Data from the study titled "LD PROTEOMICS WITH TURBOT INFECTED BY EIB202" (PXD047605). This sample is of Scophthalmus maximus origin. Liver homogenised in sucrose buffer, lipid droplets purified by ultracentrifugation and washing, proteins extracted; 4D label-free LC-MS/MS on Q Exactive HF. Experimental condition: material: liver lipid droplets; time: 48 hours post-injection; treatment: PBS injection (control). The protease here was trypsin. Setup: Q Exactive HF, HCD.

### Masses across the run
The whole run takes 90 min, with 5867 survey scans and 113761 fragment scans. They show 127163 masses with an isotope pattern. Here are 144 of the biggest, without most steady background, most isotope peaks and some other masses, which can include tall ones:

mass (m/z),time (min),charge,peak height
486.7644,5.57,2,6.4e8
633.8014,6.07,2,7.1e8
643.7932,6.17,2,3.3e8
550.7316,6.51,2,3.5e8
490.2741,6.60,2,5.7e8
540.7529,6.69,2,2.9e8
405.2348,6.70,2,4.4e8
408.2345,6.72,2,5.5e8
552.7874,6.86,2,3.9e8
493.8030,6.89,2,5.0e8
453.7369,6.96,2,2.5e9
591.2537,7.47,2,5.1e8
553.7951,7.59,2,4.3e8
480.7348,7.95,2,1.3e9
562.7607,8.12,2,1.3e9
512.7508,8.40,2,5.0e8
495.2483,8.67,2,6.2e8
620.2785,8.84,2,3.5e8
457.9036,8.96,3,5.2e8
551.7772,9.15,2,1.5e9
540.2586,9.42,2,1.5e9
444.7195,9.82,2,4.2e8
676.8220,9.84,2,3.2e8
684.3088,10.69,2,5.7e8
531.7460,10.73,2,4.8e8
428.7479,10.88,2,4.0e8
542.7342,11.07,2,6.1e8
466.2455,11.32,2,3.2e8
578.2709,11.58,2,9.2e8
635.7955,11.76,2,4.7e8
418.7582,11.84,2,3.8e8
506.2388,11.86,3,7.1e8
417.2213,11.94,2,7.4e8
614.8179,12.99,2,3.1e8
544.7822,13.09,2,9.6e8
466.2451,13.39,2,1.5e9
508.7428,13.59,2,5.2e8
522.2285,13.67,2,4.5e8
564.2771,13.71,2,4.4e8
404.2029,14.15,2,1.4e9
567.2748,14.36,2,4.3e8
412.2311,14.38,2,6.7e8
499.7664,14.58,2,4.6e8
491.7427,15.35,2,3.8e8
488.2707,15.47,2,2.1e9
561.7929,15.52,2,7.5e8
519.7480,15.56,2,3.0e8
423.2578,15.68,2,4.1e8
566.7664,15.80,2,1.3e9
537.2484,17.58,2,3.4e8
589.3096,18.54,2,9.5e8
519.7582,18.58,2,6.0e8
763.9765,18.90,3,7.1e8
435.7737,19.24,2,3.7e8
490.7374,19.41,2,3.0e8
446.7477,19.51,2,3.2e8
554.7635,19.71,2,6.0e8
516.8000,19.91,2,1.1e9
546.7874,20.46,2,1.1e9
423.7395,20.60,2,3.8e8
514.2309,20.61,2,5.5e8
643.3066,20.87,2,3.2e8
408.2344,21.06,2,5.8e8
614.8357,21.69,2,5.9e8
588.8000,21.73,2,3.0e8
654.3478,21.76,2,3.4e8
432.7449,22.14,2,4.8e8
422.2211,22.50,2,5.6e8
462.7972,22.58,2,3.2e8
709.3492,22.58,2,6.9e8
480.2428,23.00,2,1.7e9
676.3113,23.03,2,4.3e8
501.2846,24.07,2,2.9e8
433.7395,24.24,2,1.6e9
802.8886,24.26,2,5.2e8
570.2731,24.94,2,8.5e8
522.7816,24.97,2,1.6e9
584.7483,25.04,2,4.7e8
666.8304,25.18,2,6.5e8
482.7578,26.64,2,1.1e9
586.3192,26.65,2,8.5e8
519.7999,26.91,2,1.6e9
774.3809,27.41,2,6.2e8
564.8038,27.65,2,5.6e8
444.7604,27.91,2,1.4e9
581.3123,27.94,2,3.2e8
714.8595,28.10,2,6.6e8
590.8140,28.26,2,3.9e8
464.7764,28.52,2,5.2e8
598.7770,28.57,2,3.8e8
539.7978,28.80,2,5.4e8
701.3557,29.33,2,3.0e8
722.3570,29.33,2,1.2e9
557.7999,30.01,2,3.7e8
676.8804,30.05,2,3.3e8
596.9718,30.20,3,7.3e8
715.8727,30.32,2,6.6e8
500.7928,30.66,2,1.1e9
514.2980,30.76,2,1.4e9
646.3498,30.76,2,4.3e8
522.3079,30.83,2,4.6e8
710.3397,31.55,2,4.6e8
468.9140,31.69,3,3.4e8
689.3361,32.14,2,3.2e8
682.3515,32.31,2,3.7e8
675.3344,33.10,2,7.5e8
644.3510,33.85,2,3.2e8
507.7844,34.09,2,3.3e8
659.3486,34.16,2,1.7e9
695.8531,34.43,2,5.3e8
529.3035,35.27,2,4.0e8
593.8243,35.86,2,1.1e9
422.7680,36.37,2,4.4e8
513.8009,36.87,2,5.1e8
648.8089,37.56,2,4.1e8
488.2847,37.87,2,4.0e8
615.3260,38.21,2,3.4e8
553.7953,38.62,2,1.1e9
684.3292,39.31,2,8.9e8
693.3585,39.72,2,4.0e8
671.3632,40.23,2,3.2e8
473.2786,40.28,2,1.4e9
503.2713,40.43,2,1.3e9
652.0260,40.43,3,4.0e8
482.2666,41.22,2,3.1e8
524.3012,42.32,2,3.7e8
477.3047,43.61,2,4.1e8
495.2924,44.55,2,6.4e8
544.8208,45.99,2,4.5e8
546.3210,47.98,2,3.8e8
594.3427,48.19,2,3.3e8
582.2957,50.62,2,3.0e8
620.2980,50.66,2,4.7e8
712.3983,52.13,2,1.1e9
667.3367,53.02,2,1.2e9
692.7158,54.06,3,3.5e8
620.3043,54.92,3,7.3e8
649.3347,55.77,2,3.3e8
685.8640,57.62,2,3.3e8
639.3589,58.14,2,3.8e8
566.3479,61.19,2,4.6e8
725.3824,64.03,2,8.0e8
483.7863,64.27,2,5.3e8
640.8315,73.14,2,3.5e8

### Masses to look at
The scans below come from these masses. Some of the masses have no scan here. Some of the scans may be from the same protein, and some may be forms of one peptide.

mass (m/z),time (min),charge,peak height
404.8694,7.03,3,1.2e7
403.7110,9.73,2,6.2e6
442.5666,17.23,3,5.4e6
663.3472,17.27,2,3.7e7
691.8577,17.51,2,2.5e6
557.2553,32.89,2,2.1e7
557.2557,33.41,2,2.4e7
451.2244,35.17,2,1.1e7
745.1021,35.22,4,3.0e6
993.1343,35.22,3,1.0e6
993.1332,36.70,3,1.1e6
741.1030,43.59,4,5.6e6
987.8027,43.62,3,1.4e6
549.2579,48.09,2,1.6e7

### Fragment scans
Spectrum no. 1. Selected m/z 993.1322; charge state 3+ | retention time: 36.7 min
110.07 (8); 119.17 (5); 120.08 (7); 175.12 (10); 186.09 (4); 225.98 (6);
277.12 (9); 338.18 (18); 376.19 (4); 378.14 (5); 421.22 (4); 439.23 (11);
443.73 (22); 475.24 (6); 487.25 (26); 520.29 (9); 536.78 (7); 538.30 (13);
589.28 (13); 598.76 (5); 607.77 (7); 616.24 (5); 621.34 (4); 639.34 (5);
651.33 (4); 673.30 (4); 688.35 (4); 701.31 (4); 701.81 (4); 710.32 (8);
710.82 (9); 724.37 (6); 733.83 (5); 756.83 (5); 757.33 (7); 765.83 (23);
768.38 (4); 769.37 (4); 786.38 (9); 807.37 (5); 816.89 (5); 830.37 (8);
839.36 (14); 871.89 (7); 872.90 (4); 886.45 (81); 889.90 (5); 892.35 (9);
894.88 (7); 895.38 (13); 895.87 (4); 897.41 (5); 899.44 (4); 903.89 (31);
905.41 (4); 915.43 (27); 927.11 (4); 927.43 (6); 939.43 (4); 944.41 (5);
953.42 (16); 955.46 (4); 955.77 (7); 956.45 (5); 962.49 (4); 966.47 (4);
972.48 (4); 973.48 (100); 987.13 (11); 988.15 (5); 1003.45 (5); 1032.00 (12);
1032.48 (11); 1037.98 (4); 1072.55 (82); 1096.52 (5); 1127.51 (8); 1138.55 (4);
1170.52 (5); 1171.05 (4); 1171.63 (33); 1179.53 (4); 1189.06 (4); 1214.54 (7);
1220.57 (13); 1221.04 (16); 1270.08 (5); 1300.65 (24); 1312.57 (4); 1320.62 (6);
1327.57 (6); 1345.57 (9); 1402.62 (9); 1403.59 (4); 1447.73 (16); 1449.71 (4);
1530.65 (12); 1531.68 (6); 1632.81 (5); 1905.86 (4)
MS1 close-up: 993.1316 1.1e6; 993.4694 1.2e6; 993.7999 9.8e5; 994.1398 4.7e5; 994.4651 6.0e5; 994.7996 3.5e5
Peaks accounted for: y8 (973.48), y9 (1072.55), y7 (886.45), y10 (1171.63), b16(2+) (903.89), b8 (915.43), y8(2+) (487.25), y11 (1300.65), b14(2+) (765.83), y7(2+) (443.73), b3 (338.18), y12 (1447.73), b17(2+) (953.42), b15(2+) (839.36), y4 (589.28), b16-17(2+) (895.38), y21(2+) (1220.57), b5 (538.30), y18(2+) (1032.00), b14 (1530.65), b4 (439.23), prec-18(3+) (987.13), y1 (175.12), b5-18 (520.29), b12 (1345.57), b13 (1402.62), b7 (786.38), internal FE (277.12), H immonium (110.07), b10 (1127.51), b15-18(2+) (830.37), b14-18(2+)+i (757.33), y9(2+) (536.78), F immonium (120.08), b16-18(2+) (894.88), b11(2+) (607.77), b11 (1214.54), b24(2+) (1320.62), b12-18 (1327.57), y12(2+) (724.37), y3 (475.24), internal PDSMGQ (616.24), y19(2+) (1096.52), b14-18(2+) (756.83), y8-17 (956.45), y14 (1632.81), b17-18(2+) (944.41), b8-18 (897.41), b11-18(2+) (598.76), y22(2+) (1270.08), b6 (639.34), internal TM(ox)E (378.14), b6-18 (621.34), b12(2+) (673.30), b4-18 (421.22), b19-17(2+) (1037.98), b13(2+) (701.81), internal FEV (376.19), b7-18 (768.38), y5 (688.35), internal GQ (186.09), b17 (1905.86), y8-18 (955.46)
Match: ISHTVTM(ox)EPDSMGQFEVVSPTVNHYR - high

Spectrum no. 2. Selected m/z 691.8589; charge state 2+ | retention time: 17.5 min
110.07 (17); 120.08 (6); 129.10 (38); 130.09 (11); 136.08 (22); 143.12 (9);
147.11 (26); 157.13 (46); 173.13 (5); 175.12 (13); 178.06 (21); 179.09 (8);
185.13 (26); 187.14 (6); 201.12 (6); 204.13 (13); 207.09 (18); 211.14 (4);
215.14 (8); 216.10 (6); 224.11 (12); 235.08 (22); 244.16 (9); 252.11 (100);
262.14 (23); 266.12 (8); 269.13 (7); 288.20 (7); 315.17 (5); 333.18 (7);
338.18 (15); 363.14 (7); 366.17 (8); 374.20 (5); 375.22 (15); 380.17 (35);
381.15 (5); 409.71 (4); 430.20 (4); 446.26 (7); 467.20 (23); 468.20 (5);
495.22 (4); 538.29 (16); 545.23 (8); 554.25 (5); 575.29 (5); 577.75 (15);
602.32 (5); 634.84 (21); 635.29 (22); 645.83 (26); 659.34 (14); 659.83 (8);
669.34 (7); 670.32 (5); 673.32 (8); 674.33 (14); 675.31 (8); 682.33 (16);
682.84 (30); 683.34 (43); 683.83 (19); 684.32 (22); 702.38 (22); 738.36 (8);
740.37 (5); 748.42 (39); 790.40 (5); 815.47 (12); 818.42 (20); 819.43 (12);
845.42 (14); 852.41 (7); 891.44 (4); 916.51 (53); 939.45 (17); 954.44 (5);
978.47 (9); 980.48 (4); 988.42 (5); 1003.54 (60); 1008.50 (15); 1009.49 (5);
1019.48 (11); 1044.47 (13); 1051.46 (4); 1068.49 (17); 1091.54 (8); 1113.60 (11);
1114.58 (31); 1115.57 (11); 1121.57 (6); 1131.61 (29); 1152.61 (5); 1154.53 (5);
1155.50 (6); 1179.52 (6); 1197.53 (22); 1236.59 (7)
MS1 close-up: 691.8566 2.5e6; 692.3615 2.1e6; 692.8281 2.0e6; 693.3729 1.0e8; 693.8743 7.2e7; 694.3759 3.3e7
Peaks accounted for: b2 (252.11), y9 (1003.54), y8 (916.51), prec-17(2+) (683.34), y6 (748.42), y1-18 (129.10), b3 (380.17), y10-17 (1114.58), prec-18(2+) (682.84), y10 (1131.61), y1 (147.11), b4 (467.20), y2 (262.14), b6 (635.29), Y immonium (136.08), y11(2+) (634.84), H immonium (110.07), y4 (538.29), y3 (375.22), b9 (1008.50), b8 (845.42), a2 (224.11), y10-18 (1113.60), y1-17 (130.09), internal HQ (266.12), b11 (1236.59), b3-17 (363.14), b10 (1121.57), internal QS (216.10), internal PLYLD (602.32), internal PL (211.14)
Match: (cam)-GHQSPAPLYLDK - low or GH(cam)QSPAPLYLDK - very low
The site of the modification is ambiguous.

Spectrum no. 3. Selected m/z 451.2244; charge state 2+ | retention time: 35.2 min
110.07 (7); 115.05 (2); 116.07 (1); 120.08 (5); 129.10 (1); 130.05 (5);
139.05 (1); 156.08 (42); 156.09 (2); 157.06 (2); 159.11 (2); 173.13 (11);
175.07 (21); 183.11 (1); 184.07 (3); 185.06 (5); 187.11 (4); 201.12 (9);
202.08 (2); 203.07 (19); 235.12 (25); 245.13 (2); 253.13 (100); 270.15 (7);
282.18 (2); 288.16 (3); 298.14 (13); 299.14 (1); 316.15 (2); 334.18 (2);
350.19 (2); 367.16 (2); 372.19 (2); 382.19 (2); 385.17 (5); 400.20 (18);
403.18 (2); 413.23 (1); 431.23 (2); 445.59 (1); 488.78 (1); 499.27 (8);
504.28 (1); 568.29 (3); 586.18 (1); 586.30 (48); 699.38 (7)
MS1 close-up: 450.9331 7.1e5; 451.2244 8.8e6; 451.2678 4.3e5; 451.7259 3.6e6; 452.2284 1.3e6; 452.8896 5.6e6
Peaks accounted for: y2 (253.13), y5 (586.30), y1 (156.08), y2-18 (235.12), a2 (175.07), b2 (203.07), y3 (400.20), b3-18 (298.14), internal SI-28 (173.13), internal SI (201.12), y4 (499.27), y6 (699.38), H immonium (110.07), F immonium (120.08), b4-18 (385.17), b2-18 (185.06), internal SV (187.11), y5-18 (568.29), a3 (288.16), y3-18 (382.19), b3 (316.15), internal SV-28 (159.11), internal SVFP (431.23), internal FP (245.13), b4 (403.18), internal SVF (334.18), y6(2+) (350.19), internal SI-18 (183.11)
Match: DSISVFPH - high

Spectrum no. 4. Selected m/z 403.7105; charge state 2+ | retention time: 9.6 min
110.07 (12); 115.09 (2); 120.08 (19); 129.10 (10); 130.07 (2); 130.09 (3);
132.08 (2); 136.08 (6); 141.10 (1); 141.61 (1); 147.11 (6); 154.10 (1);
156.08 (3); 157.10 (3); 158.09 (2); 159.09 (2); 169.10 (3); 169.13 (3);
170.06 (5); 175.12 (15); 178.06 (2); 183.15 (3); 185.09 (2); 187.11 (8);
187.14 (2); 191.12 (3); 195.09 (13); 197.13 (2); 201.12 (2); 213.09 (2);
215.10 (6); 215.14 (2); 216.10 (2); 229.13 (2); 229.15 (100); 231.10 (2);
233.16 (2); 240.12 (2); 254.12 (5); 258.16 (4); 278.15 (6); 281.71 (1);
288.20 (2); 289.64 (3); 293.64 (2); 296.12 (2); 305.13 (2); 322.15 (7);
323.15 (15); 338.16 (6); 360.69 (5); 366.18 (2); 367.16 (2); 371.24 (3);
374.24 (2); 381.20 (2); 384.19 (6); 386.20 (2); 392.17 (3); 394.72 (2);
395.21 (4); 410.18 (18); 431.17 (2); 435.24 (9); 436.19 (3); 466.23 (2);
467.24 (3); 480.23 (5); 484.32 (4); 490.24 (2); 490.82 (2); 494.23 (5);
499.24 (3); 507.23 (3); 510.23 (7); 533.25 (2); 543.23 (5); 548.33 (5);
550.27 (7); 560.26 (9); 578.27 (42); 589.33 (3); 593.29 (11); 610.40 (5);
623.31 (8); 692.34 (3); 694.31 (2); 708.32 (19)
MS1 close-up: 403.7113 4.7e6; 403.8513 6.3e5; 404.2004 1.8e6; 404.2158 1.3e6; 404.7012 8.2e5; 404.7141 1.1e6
Peaks accounted for: y2 (229.15), b6 (578.27), b4 (410.18), b3 (323.15), b2 (195.09), H immonium (110.07), b6-18 (560.26), a6 (550.27), internal QSPA (384.19), b7(2+) (338.16), b5(2+) (254.12), b5 (507.23), internal SP-28 (157.10), internal PA (169.10), b4-18 (392.17), b6(2+) (289.64), internal QS (216.10), b3-18 (305.13), internal SP (185.09), internal PA-28 (141.10)
Match: GHQSPAPL - fairly high

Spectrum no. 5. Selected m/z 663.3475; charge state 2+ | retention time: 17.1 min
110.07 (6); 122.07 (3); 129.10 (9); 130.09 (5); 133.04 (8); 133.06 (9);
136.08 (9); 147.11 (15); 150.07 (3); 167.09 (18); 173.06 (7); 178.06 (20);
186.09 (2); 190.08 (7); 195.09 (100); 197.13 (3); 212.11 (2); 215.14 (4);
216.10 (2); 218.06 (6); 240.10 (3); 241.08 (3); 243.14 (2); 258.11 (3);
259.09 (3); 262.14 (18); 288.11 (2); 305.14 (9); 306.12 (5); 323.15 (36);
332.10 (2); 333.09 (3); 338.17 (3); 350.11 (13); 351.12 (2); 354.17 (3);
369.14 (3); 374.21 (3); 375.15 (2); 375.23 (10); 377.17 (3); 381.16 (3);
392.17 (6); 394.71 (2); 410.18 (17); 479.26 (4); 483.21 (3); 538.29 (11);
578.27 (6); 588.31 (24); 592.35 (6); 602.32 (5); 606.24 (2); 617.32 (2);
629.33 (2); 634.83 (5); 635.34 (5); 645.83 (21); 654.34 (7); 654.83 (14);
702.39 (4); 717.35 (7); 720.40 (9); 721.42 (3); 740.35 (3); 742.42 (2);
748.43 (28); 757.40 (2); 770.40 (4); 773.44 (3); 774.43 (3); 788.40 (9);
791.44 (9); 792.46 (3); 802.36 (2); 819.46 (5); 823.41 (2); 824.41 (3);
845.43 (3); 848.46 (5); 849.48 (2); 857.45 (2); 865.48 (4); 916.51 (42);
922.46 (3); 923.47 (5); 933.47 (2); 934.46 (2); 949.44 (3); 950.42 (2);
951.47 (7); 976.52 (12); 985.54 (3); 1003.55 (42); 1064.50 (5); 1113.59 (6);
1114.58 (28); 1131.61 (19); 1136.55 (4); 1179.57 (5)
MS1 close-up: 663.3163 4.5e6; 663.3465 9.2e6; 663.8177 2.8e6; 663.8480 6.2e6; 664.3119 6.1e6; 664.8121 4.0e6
Against scan 4, the neutral mass is about 519.27 Da heavier. Recurring here: that scan's b2, b3, b4, b6 and b7(2+). Moved by the same mass: that scan's y2 to 748.43 (y6 here).
Peaks accounted for: b2 (195.09), y8 (916.51), y9 (1003.55), b3 (323.15), y10-17 (1114.58), y6 (748.43), y10 (1131.61), a2 (167.09), y2 (262.14), b4 (410.18), y1 (147.11), prec-17(2+) (654.83), y4 (538.29), y3 (375.23), b8 (788.40), b3-18 (305.14), y1-18 (129.10), Y immonium (136.08), b9 (951.47), prec-18(2+) (654.34), b6 (578.27), y10-18 (1113.59), H immonium (110.07), b4-18 (392.17), y11(2+)+i (635.34), b3-17 (306.12), a9 (923.47), y1-17 (130.09), y11(2+) (634.83), internal PLYLD (602.32), y7 (819.46), b8-18 (770.40), internal PLY (374.21), b7(2+) (338.17), y9-18 (985.54), internal QS (216.10), b8(2+) (394.71)
Match: GHQSPAPLYLDK - high

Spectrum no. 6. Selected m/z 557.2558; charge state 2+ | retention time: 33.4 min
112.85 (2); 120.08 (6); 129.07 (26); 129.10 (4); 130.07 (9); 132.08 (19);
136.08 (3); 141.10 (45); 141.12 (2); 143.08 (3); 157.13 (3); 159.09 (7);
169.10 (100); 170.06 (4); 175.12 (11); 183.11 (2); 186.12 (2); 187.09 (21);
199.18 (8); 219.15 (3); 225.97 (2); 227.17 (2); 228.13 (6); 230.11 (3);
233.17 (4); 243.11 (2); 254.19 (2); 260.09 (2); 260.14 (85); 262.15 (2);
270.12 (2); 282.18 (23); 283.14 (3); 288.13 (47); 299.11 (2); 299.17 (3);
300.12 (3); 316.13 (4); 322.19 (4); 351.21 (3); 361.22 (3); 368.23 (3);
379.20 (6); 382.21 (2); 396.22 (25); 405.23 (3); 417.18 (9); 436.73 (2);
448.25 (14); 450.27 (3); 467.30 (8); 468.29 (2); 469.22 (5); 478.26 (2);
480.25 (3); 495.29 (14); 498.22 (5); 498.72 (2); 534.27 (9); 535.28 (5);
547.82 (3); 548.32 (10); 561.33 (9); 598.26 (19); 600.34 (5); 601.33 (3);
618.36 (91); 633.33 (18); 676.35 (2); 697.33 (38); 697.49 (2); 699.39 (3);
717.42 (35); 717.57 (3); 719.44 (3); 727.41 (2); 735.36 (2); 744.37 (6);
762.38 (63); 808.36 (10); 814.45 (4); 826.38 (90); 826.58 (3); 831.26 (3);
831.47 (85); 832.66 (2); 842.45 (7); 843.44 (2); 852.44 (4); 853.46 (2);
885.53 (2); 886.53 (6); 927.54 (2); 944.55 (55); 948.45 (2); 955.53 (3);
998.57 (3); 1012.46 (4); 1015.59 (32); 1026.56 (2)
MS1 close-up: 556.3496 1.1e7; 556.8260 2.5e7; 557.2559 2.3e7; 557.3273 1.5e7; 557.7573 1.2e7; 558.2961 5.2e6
Peaks accounted for: y6 (826.38), a2 (260.14), y6-64 (762.38), b2 (288.13), y5 (697.33), y4 (598.26), y5-64 (633.33), y1 (175.12), y6-18 (808.36), y4-64 (534.27), b3 (417.18), W immonium (159.09), F immonium (120.08), y3 (469.22), y7-17(2+) (498.22), y2 (322.19), y7 (1012.46), y3-64 (405.23), b2-18 (270.12)
Match: TWEVEM(ox)FR - high

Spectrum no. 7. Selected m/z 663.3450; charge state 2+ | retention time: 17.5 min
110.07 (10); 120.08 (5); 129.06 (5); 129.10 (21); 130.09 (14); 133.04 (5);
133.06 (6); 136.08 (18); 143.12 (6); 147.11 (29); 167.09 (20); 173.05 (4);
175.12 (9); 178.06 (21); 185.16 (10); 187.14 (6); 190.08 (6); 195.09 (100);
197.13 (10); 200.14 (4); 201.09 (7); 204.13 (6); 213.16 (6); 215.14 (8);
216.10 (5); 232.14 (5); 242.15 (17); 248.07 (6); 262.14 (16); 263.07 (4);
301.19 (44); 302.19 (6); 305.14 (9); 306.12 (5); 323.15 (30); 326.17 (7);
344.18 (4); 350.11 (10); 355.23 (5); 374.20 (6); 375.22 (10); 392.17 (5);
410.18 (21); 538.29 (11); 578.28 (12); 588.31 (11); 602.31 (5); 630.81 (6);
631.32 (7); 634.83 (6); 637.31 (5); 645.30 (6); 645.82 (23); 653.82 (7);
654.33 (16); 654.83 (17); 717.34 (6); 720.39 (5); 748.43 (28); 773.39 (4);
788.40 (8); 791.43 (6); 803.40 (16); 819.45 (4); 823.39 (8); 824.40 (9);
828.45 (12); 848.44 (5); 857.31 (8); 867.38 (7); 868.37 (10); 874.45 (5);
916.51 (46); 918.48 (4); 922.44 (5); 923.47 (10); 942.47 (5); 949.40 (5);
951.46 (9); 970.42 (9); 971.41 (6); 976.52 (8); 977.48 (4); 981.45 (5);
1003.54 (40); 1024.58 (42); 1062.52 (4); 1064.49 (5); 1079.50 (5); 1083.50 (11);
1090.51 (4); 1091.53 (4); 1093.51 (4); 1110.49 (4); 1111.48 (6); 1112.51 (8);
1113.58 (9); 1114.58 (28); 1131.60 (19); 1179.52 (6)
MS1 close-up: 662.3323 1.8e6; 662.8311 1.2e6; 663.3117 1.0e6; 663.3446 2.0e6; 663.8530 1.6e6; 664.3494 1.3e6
The same precursor as scan 5 and at about the same time. Shared peaks include that scan's y3, y4, y6, y7, y8, y9, y10 and y11(2+).
Peaks accounted for: b2 (195.09), y8 (916.51), y9 (1003.54), b3 (323.15), y1 (147.11), y10-17 (1114.58), y6 (748.43), b4 (410.18), y1-18 (129.10), a2 (167.09), y10 (1131.60), Y immonium (136.08), prec-17(2+) (654.83), y2 (262.14), y1-17 (130.09), b6 (578.28), y4 (538.29), a9 (923.47), y3 (375.22), H immonium (110.07), y10-18 (1113.58), b9 (951.46), b3-18 (305.14), b8 (788.40), y11(2+) (634.83), b4-18 (392.17), b3-17 (306.12), internal QS (216.10), y7 (819.45)
Match: GHQSPAPLYLDK - high

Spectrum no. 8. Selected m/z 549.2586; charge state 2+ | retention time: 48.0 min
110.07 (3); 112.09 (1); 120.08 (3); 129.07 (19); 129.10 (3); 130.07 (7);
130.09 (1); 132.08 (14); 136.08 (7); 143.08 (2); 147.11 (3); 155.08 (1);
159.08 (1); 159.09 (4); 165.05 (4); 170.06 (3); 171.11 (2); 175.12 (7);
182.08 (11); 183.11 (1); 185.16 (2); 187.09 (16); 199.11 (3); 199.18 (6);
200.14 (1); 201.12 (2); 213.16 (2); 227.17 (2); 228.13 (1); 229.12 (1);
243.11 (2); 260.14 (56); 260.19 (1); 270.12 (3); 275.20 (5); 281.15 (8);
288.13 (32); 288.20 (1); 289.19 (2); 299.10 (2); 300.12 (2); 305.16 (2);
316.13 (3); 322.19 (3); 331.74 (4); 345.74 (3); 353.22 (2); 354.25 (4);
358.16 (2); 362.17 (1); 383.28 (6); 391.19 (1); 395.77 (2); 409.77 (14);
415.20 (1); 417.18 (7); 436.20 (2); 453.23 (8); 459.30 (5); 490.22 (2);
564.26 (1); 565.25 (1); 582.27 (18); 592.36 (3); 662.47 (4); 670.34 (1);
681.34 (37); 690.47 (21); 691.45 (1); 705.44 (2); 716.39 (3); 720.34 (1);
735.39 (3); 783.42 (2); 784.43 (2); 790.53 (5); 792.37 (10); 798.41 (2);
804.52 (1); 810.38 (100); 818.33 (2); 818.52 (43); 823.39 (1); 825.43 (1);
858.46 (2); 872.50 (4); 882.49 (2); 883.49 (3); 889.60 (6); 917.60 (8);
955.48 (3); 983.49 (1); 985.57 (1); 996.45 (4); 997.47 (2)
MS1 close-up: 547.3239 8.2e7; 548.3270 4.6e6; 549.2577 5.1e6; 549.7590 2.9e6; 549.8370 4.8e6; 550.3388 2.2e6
Relative to scan 6, the neutral mass is about 15.99 Da lighter. The peaks in common include that scan's b2, b3, y1 and y2. Shifted by that mass: that scan's y3 to 453.23, y4 to 582.27, y5 to 681.34, y6 to 810.38.
Peaks accounted for: y6 (810.38), a2 (260.14), y5 (681.34), b2 (288.13), y4 (582.27), y6-18 (792.37), y3 (453.23), y1 (175.12), b3 (417.18), W immonium (159.09), internal WE (316.13), F immonium (120.08), b2-18 (270.12), y2 (322.19), y7-17(2+) (490.22), y2-17 (305.16), internal EVE (358.16), internal EV-28 (201.12), y3-17 (436.20), internal EV (229.12), R-17 immonium (112.09), internal WEV (415.20), y4-18 (564.26), y4-17 (565.25)
Match: TWEVEMFR - high

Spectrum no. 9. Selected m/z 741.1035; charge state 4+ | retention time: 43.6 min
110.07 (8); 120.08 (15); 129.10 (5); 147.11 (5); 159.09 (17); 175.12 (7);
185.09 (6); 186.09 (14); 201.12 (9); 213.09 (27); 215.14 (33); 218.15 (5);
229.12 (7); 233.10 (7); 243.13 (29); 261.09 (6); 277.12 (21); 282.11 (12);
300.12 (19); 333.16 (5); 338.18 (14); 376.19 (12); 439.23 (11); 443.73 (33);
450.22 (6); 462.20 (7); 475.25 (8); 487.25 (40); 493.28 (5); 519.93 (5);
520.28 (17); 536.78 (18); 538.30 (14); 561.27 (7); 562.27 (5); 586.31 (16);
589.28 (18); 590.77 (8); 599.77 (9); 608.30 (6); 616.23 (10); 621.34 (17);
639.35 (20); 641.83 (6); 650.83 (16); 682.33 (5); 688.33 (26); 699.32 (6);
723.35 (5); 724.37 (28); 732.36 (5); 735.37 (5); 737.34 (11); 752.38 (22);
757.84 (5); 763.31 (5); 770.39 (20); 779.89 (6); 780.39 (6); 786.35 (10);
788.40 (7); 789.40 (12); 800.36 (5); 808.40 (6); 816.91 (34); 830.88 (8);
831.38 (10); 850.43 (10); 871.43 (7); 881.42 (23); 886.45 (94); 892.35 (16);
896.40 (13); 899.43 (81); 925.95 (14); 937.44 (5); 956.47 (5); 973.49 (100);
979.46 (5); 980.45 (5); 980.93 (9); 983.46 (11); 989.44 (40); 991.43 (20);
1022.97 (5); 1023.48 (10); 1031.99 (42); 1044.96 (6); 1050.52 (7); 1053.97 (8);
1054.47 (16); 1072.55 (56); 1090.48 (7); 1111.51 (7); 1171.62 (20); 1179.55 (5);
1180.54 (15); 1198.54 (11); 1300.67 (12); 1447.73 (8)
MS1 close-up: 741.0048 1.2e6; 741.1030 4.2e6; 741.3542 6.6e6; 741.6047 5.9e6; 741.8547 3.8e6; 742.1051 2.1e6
Compared with scan 1, this peptide measures about 15.99 Da lighter. Shared peaks include that scan's y8(2+), y9, y9(2+), y10, y11, y12, y12(2+) and y18(2+). Moved by the same mass, divided by the ion's charge: that scan's b7 to 770.39, b8 to 899.43, b10 to 1111.51, b11 to 1198.54, b11(2+) to 599.77.
Peaks accounted for: y8 (973.49), y7 (886.45), b8 (899.43), y9 (1072.55), y18(2+) (1031.99), y8(2+) (487.25), y14(2+) (816.91), y7(2+) (443.73), y12(2+) (724.37), internal PD (213.09), y18(3+) (688.33), b8-18 (881.42), b7-18 (752.38), internal FE (277.12), b6 (639.35), b7 (770.39), y10 (1171.62), internal PDS (300.12), y9(2+) (536.78), y4 (589.28), b5-18 (520.28), b6-18 (621.34), y11(2+) (650.83), y10(2+) (586.31), b11-18 (1180.54), F immonium (120.08), b3 (338.18), internal GQ (186.09), y16(2+) (925.95), b5 (538.30), y6 (789.40), y11 (1300.67), internal PDS-18 (282.11), internal FEV (376.19), b4 (439.23), b11 (1198.54), y17(2+) (983.46), y18-17(2+) (1023.48), b15(2+) (831.38), b11(2+) (599.77), b2 (201.12), H immonium (110.07), y3 (475.25), y12 (1447.73), b11-18(2+) (590.77), y13(2+) (788.40), a8 (871.43), y1 (175.12), internal EV (229.12), internal GQFE (462.20), b10 (1111.51), internal TM (233.10), internal SP (185.09), y14-17(2+) (808.40), y13-17(2+)+i (780.39), y11-18(2+) (641.83), internal ME (261.09), y13-17(2+) (779.89), b8(2+) (450.22), y18-18(2+) (1022.97), y8-17 (956.47), b14(2+) (757.84), internal GQF (333.16)
Match: ISHTVTMEPDSMGQFEVVSPTVNHYR - high

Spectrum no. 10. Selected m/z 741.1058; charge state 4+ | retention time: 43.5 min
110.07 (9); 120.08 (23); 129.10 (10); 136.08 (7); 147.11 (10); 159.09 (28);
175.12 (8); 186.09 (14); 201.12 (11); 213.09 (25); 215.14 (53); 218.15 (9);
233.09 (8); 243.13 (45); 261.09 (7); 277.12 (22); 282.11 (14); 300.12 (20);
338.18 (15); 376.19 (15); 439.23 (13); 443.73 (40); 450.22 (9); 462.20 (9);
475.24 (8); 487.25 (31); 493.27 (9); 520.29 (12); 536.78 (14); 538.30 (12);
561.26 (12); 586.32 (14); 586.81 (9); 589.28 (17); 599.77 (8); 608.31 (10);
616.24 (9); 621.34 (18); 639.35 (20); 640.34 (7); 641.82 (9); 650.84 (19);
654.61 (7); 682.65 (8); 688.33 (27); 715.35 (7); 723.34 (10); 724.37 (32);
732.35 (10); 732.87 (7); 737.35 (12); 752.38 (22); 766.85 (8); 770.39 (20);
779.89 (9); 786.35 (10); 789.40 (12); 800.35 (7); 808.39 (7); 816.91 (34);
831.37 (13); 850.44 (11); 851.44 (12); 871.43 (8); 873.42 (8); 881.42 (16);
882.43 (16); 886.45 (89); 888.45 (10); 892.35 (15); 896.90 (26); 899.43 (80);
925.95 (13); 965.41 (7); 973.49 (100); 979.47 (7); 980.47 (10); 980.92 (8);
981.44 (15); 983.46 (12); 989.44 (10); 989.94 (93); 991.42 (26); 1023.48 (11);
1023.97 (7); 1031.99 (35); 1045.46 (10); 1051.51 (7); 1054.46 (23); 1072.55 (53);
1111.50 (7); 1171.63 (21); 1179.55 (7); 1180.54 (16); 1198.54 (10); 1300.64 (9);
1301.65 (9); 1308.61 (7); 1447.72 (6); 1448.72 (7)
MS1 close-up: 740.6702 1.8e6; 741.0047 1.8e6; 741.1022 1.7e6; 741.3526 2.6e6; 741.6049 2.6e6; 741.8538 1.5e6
Same precursor as scan 9 and at about the same time. The peaks in common include scan 9's y11(2+), y12, y12(2+), y14(2+), y16(2+), y17(2+), y18(2+) and y18(3+).
Peaks accounted for: y8 (973.49), y7 (886.45), b8 (899.43), y9 (1072.55), y7(2+) (443.73), y18(2+) (1031.99), y14(2+) (816.91), y12(2+) (724.37), y8(2+) (487.25), y18(3+) (688.33), internal PD (213.09), F immonium (120.08), b7-18 (752.38), internal FE (277.12), y10 (1171.63), b6 (639.35), internal PDS (300.12), b7 (770.39), y11(2+) (650.84), b6-18 (621.34), y4 (589.28), y15(2+) (882.43), b11-18 (1180.54), b8-18 (881.42), internal FEV (376.19), b3 (338.18), y10(2+) (586.32), internal PDS-18 (282.11), y9(2+) (536.78), internal GQ (186.09), y16(2+) (925.95), b15(2+) (831.37), b4 (439.23), y17(2+) (983.46), b5 (538.30), y6 (789.40), b5-18 (520.29), b2 (201.12), y18-17(2+) (1023.48), b11 (1198.54), H immonium (110.07), b8(2+) (450.22), internal PDSMGQ (616.24), y11-18(2+) (641.82), y11+i (1301.65), internal GQFE (462.20), y11 (1300.64), y13-17(2+) (779.89), y1 (175.12), y3 (475.24), b11(2+) (599.77), a8 (871.43), y15-18(2+) (873.42), internal TM (233.09), y14-17(2+) (808.39), b10 (1111.50), y12-18(2+) (715.35), Y immonium (136.08), internal ME (261.09), y12+i (1448.72), y12 (1447.72)
Match: ISHTVTMEPDSMGQFEVVSPTVNHYR - high

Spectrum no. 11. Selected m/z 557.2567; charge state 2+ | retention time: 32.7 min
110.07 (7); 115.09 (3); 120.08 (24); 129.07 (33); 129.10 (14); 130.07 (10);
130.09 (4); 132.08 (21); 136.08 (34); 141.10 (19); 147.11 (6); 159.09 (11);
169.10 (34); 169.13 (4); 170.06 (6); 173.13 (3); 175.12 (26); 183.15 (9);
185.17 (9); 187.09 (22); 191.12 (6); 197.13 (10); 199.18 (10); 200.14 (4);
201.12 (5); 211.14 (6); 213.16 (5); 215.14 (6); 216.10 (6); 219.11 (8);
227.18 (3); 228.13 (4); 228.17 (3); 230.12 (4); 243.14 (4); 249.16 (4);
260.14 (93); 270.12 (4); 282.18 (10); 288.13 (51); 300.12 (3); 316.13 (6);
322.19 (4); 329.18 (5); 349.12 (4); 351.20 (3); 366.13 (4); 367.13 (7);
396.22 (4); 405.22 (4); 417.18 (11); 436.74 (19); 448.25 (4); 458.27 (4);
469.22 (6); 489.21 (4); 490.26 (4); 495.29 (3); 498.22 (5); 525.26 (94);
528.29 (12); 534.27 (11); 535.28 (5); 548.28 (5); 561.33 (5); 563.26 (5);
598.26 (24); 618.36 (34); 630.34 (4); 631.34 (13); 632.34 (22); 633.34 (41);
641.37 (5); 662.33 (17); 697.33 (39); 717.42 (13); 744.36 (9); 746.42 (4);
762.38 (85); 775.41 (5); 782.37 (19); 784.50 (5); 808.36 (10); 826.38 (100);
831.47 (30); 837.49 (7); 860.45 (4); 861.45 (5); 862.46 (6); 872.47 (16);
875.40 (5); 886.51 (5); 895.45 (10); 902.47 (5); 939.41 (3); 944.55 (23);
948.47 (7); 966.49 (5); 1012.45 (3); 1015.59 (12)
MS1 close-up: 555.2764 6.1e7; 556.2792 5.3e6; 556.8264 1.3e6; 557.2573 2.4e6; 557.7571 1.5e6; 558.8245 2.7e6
The same precursor as scan 6. The peaks in common include that scan's b3, y1, y2, y3, y4, y5, y6 and y7.
Peaks accounted for: y6 (826.38), a2 (260.14), y6-64 (762.38), b2 (288.13), y5-64 (633.34), y5 (697.33), y1 (175.12), F immonium (120.08), y4 (598.26), b3 (417.18), y4-64 (534.27), W immonium (159.09), y6-18 (808.36), y3 (469.22), y7-17(2+) (498.22), b2-18 (270.12), y2 (322.19), y3-64 (405.22), y7 (1012.45)
Match: TWEVEM(ox)FR - high

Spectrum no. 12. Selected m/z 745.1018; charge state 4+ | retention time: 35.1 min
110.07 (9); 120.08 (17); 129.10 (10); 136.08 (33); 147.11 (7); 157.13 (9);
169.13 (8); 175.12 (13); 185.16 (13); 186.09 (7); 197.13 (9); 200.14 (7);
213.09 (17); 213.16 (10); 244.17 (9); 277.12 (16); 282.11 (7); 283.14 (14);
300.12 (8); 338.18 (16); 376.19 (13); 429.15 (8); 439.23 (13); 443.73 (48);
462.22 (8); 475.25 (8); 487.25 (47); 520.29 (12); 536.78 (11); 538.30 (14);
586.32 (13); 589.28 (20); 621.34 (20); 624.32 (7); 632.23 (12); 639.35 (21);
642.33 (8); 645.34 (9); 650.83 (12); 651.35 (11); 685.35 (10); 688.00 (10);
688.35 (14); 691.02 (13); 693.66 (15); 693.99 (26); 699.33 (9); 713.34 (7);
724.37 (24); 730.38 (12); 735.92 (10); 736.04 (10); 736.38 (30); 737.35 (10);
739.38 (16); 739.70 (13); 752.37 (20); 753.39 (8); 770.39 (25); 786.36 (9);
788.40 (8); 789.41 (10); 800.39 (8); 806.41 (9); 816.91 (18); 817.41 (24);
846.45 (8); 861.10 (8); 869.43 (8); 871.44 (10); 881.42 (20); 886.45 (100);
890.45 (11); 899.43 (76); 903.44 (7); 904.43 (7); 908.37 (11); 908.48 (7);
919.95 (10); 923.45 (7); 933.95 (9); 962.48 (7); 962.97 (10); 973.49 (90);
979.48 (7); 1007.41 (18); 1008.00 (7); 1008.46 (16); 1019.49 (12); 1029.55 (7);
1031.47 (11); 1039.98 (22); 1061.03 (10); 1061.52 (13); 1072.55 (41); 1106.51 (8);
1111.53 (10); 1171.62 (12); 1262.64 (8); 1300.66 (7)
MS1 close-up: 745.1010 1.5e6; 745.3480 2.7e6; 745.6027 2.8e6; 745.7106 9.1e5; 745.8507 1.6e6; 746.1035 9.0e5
Same neutral mass as scan 1, in a different charge state, but 2 min earlier. A modification may sit on another residue here, which would move the fragments between the two sites. The peaks in common include that scan's y7(2+), y8, y8(2+), y9, y9(2+), y10, y11 and y12(2+).
Peaks accounted for: y7 (886.45), y8 (973.49), b8 (899.43), y7(2+) (443.73), y8(2+) (487.25), y9 (1072.55), Y immonium (136.08), y18(3+)+i (693.99), b7 (770.39), y12(2+) (724.37), y14(2+)+i (817.41), y18(2+) (1039.98), b6 (639.35), b7-18 (752.37), y4 (589.28), b6-18 (621.34), b8-18 (881.42), y14(2+) (816.91), internal PD (213.09), F immonium (120.08), internal FE (277.12), b3 (338.18), y18(3+) (693.66), b5 (538.30), internal FEV (376.19), b4 (439.23), y1 (175.12), y10(2+) (586.32), y10 (1171.62), b5-18 (520.29), y11(2+) (650.83), y9(2+) (536.78), y18-17(2+) (1031.47), y6 (789.41), a8 (871.44), H immonium (110.07), internal PDS (300.12), y7-17 (869.43), y13(2+) (788.40), y11 (1300.66), internal GQ (186.09), internal PDS-18 (282.11)
Match: ISHTVTMEPDSM(ox)GQFEVVSPTVNHYR - high

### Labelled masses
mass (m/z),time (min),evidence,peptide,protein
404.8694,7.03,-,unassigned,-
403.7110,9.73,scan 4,GHQSPAPL,ferroxidase (A0A2U9C202)
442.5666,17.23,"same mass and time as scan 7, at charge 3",GHQSPAPLYLDK,ferroxidase (A0A2U9C202)
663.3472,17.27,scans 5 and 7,GHQSPAPLYLDK,ferroxidase (A0A2U9C202)
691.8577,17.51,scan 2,(cam)-GHQSPAPLYLDK (only a guess),"ferroxidase (A0A2U9C202), if the peptide is right"
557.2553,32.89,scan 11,TWEVEM(ox)FR,ferroxidase (A0A2U9C202)
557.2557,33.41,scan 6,TWEVEM(ox)FR,ferroxidase (A0A2U9C202)
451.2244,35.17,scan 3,DSISVFPH,ferroxidase (A0A2U9C202)
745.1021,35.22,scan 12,ISHTVTMEPDSM(ox)GQFEVVSPTVNHYR,ferroxidase (A0A2U9C202)
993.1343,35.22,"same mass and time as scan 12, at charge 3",ISHTVTMEPDSM(ox)GQFEVVSPTVNHYR,ferroxidase (A0A2U9C202)
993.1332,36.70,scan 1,ISHTVTM(ox)EPDSMGQFEVVSPTVNHYR,ferroxidase (A0A2U9C202)
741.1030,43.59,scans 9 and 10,ISHTVTMEPDSMGQFEVVSPTVNHYR,ferroxidase (A0A2U9C202)
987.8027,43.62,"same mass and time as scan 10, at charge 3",ISHTVTMEPDSMGQFEVVSPTVNHYR,ferroxidase (A0A2U9C202)
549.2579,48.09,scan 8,TWEVEMFR,ferroxidase (A0A2U9C202)

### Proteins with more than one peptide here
- Scans 1, 3, 4, 5, 6, 7, 8, 9, 10, 11 and 12: 5 peptides of ferroxidase (SMAX5B_022299, A0A2U9C202). These scans cover residues 674-707 and 751-770 of its 1073 residues. Scan 2 may belong here too.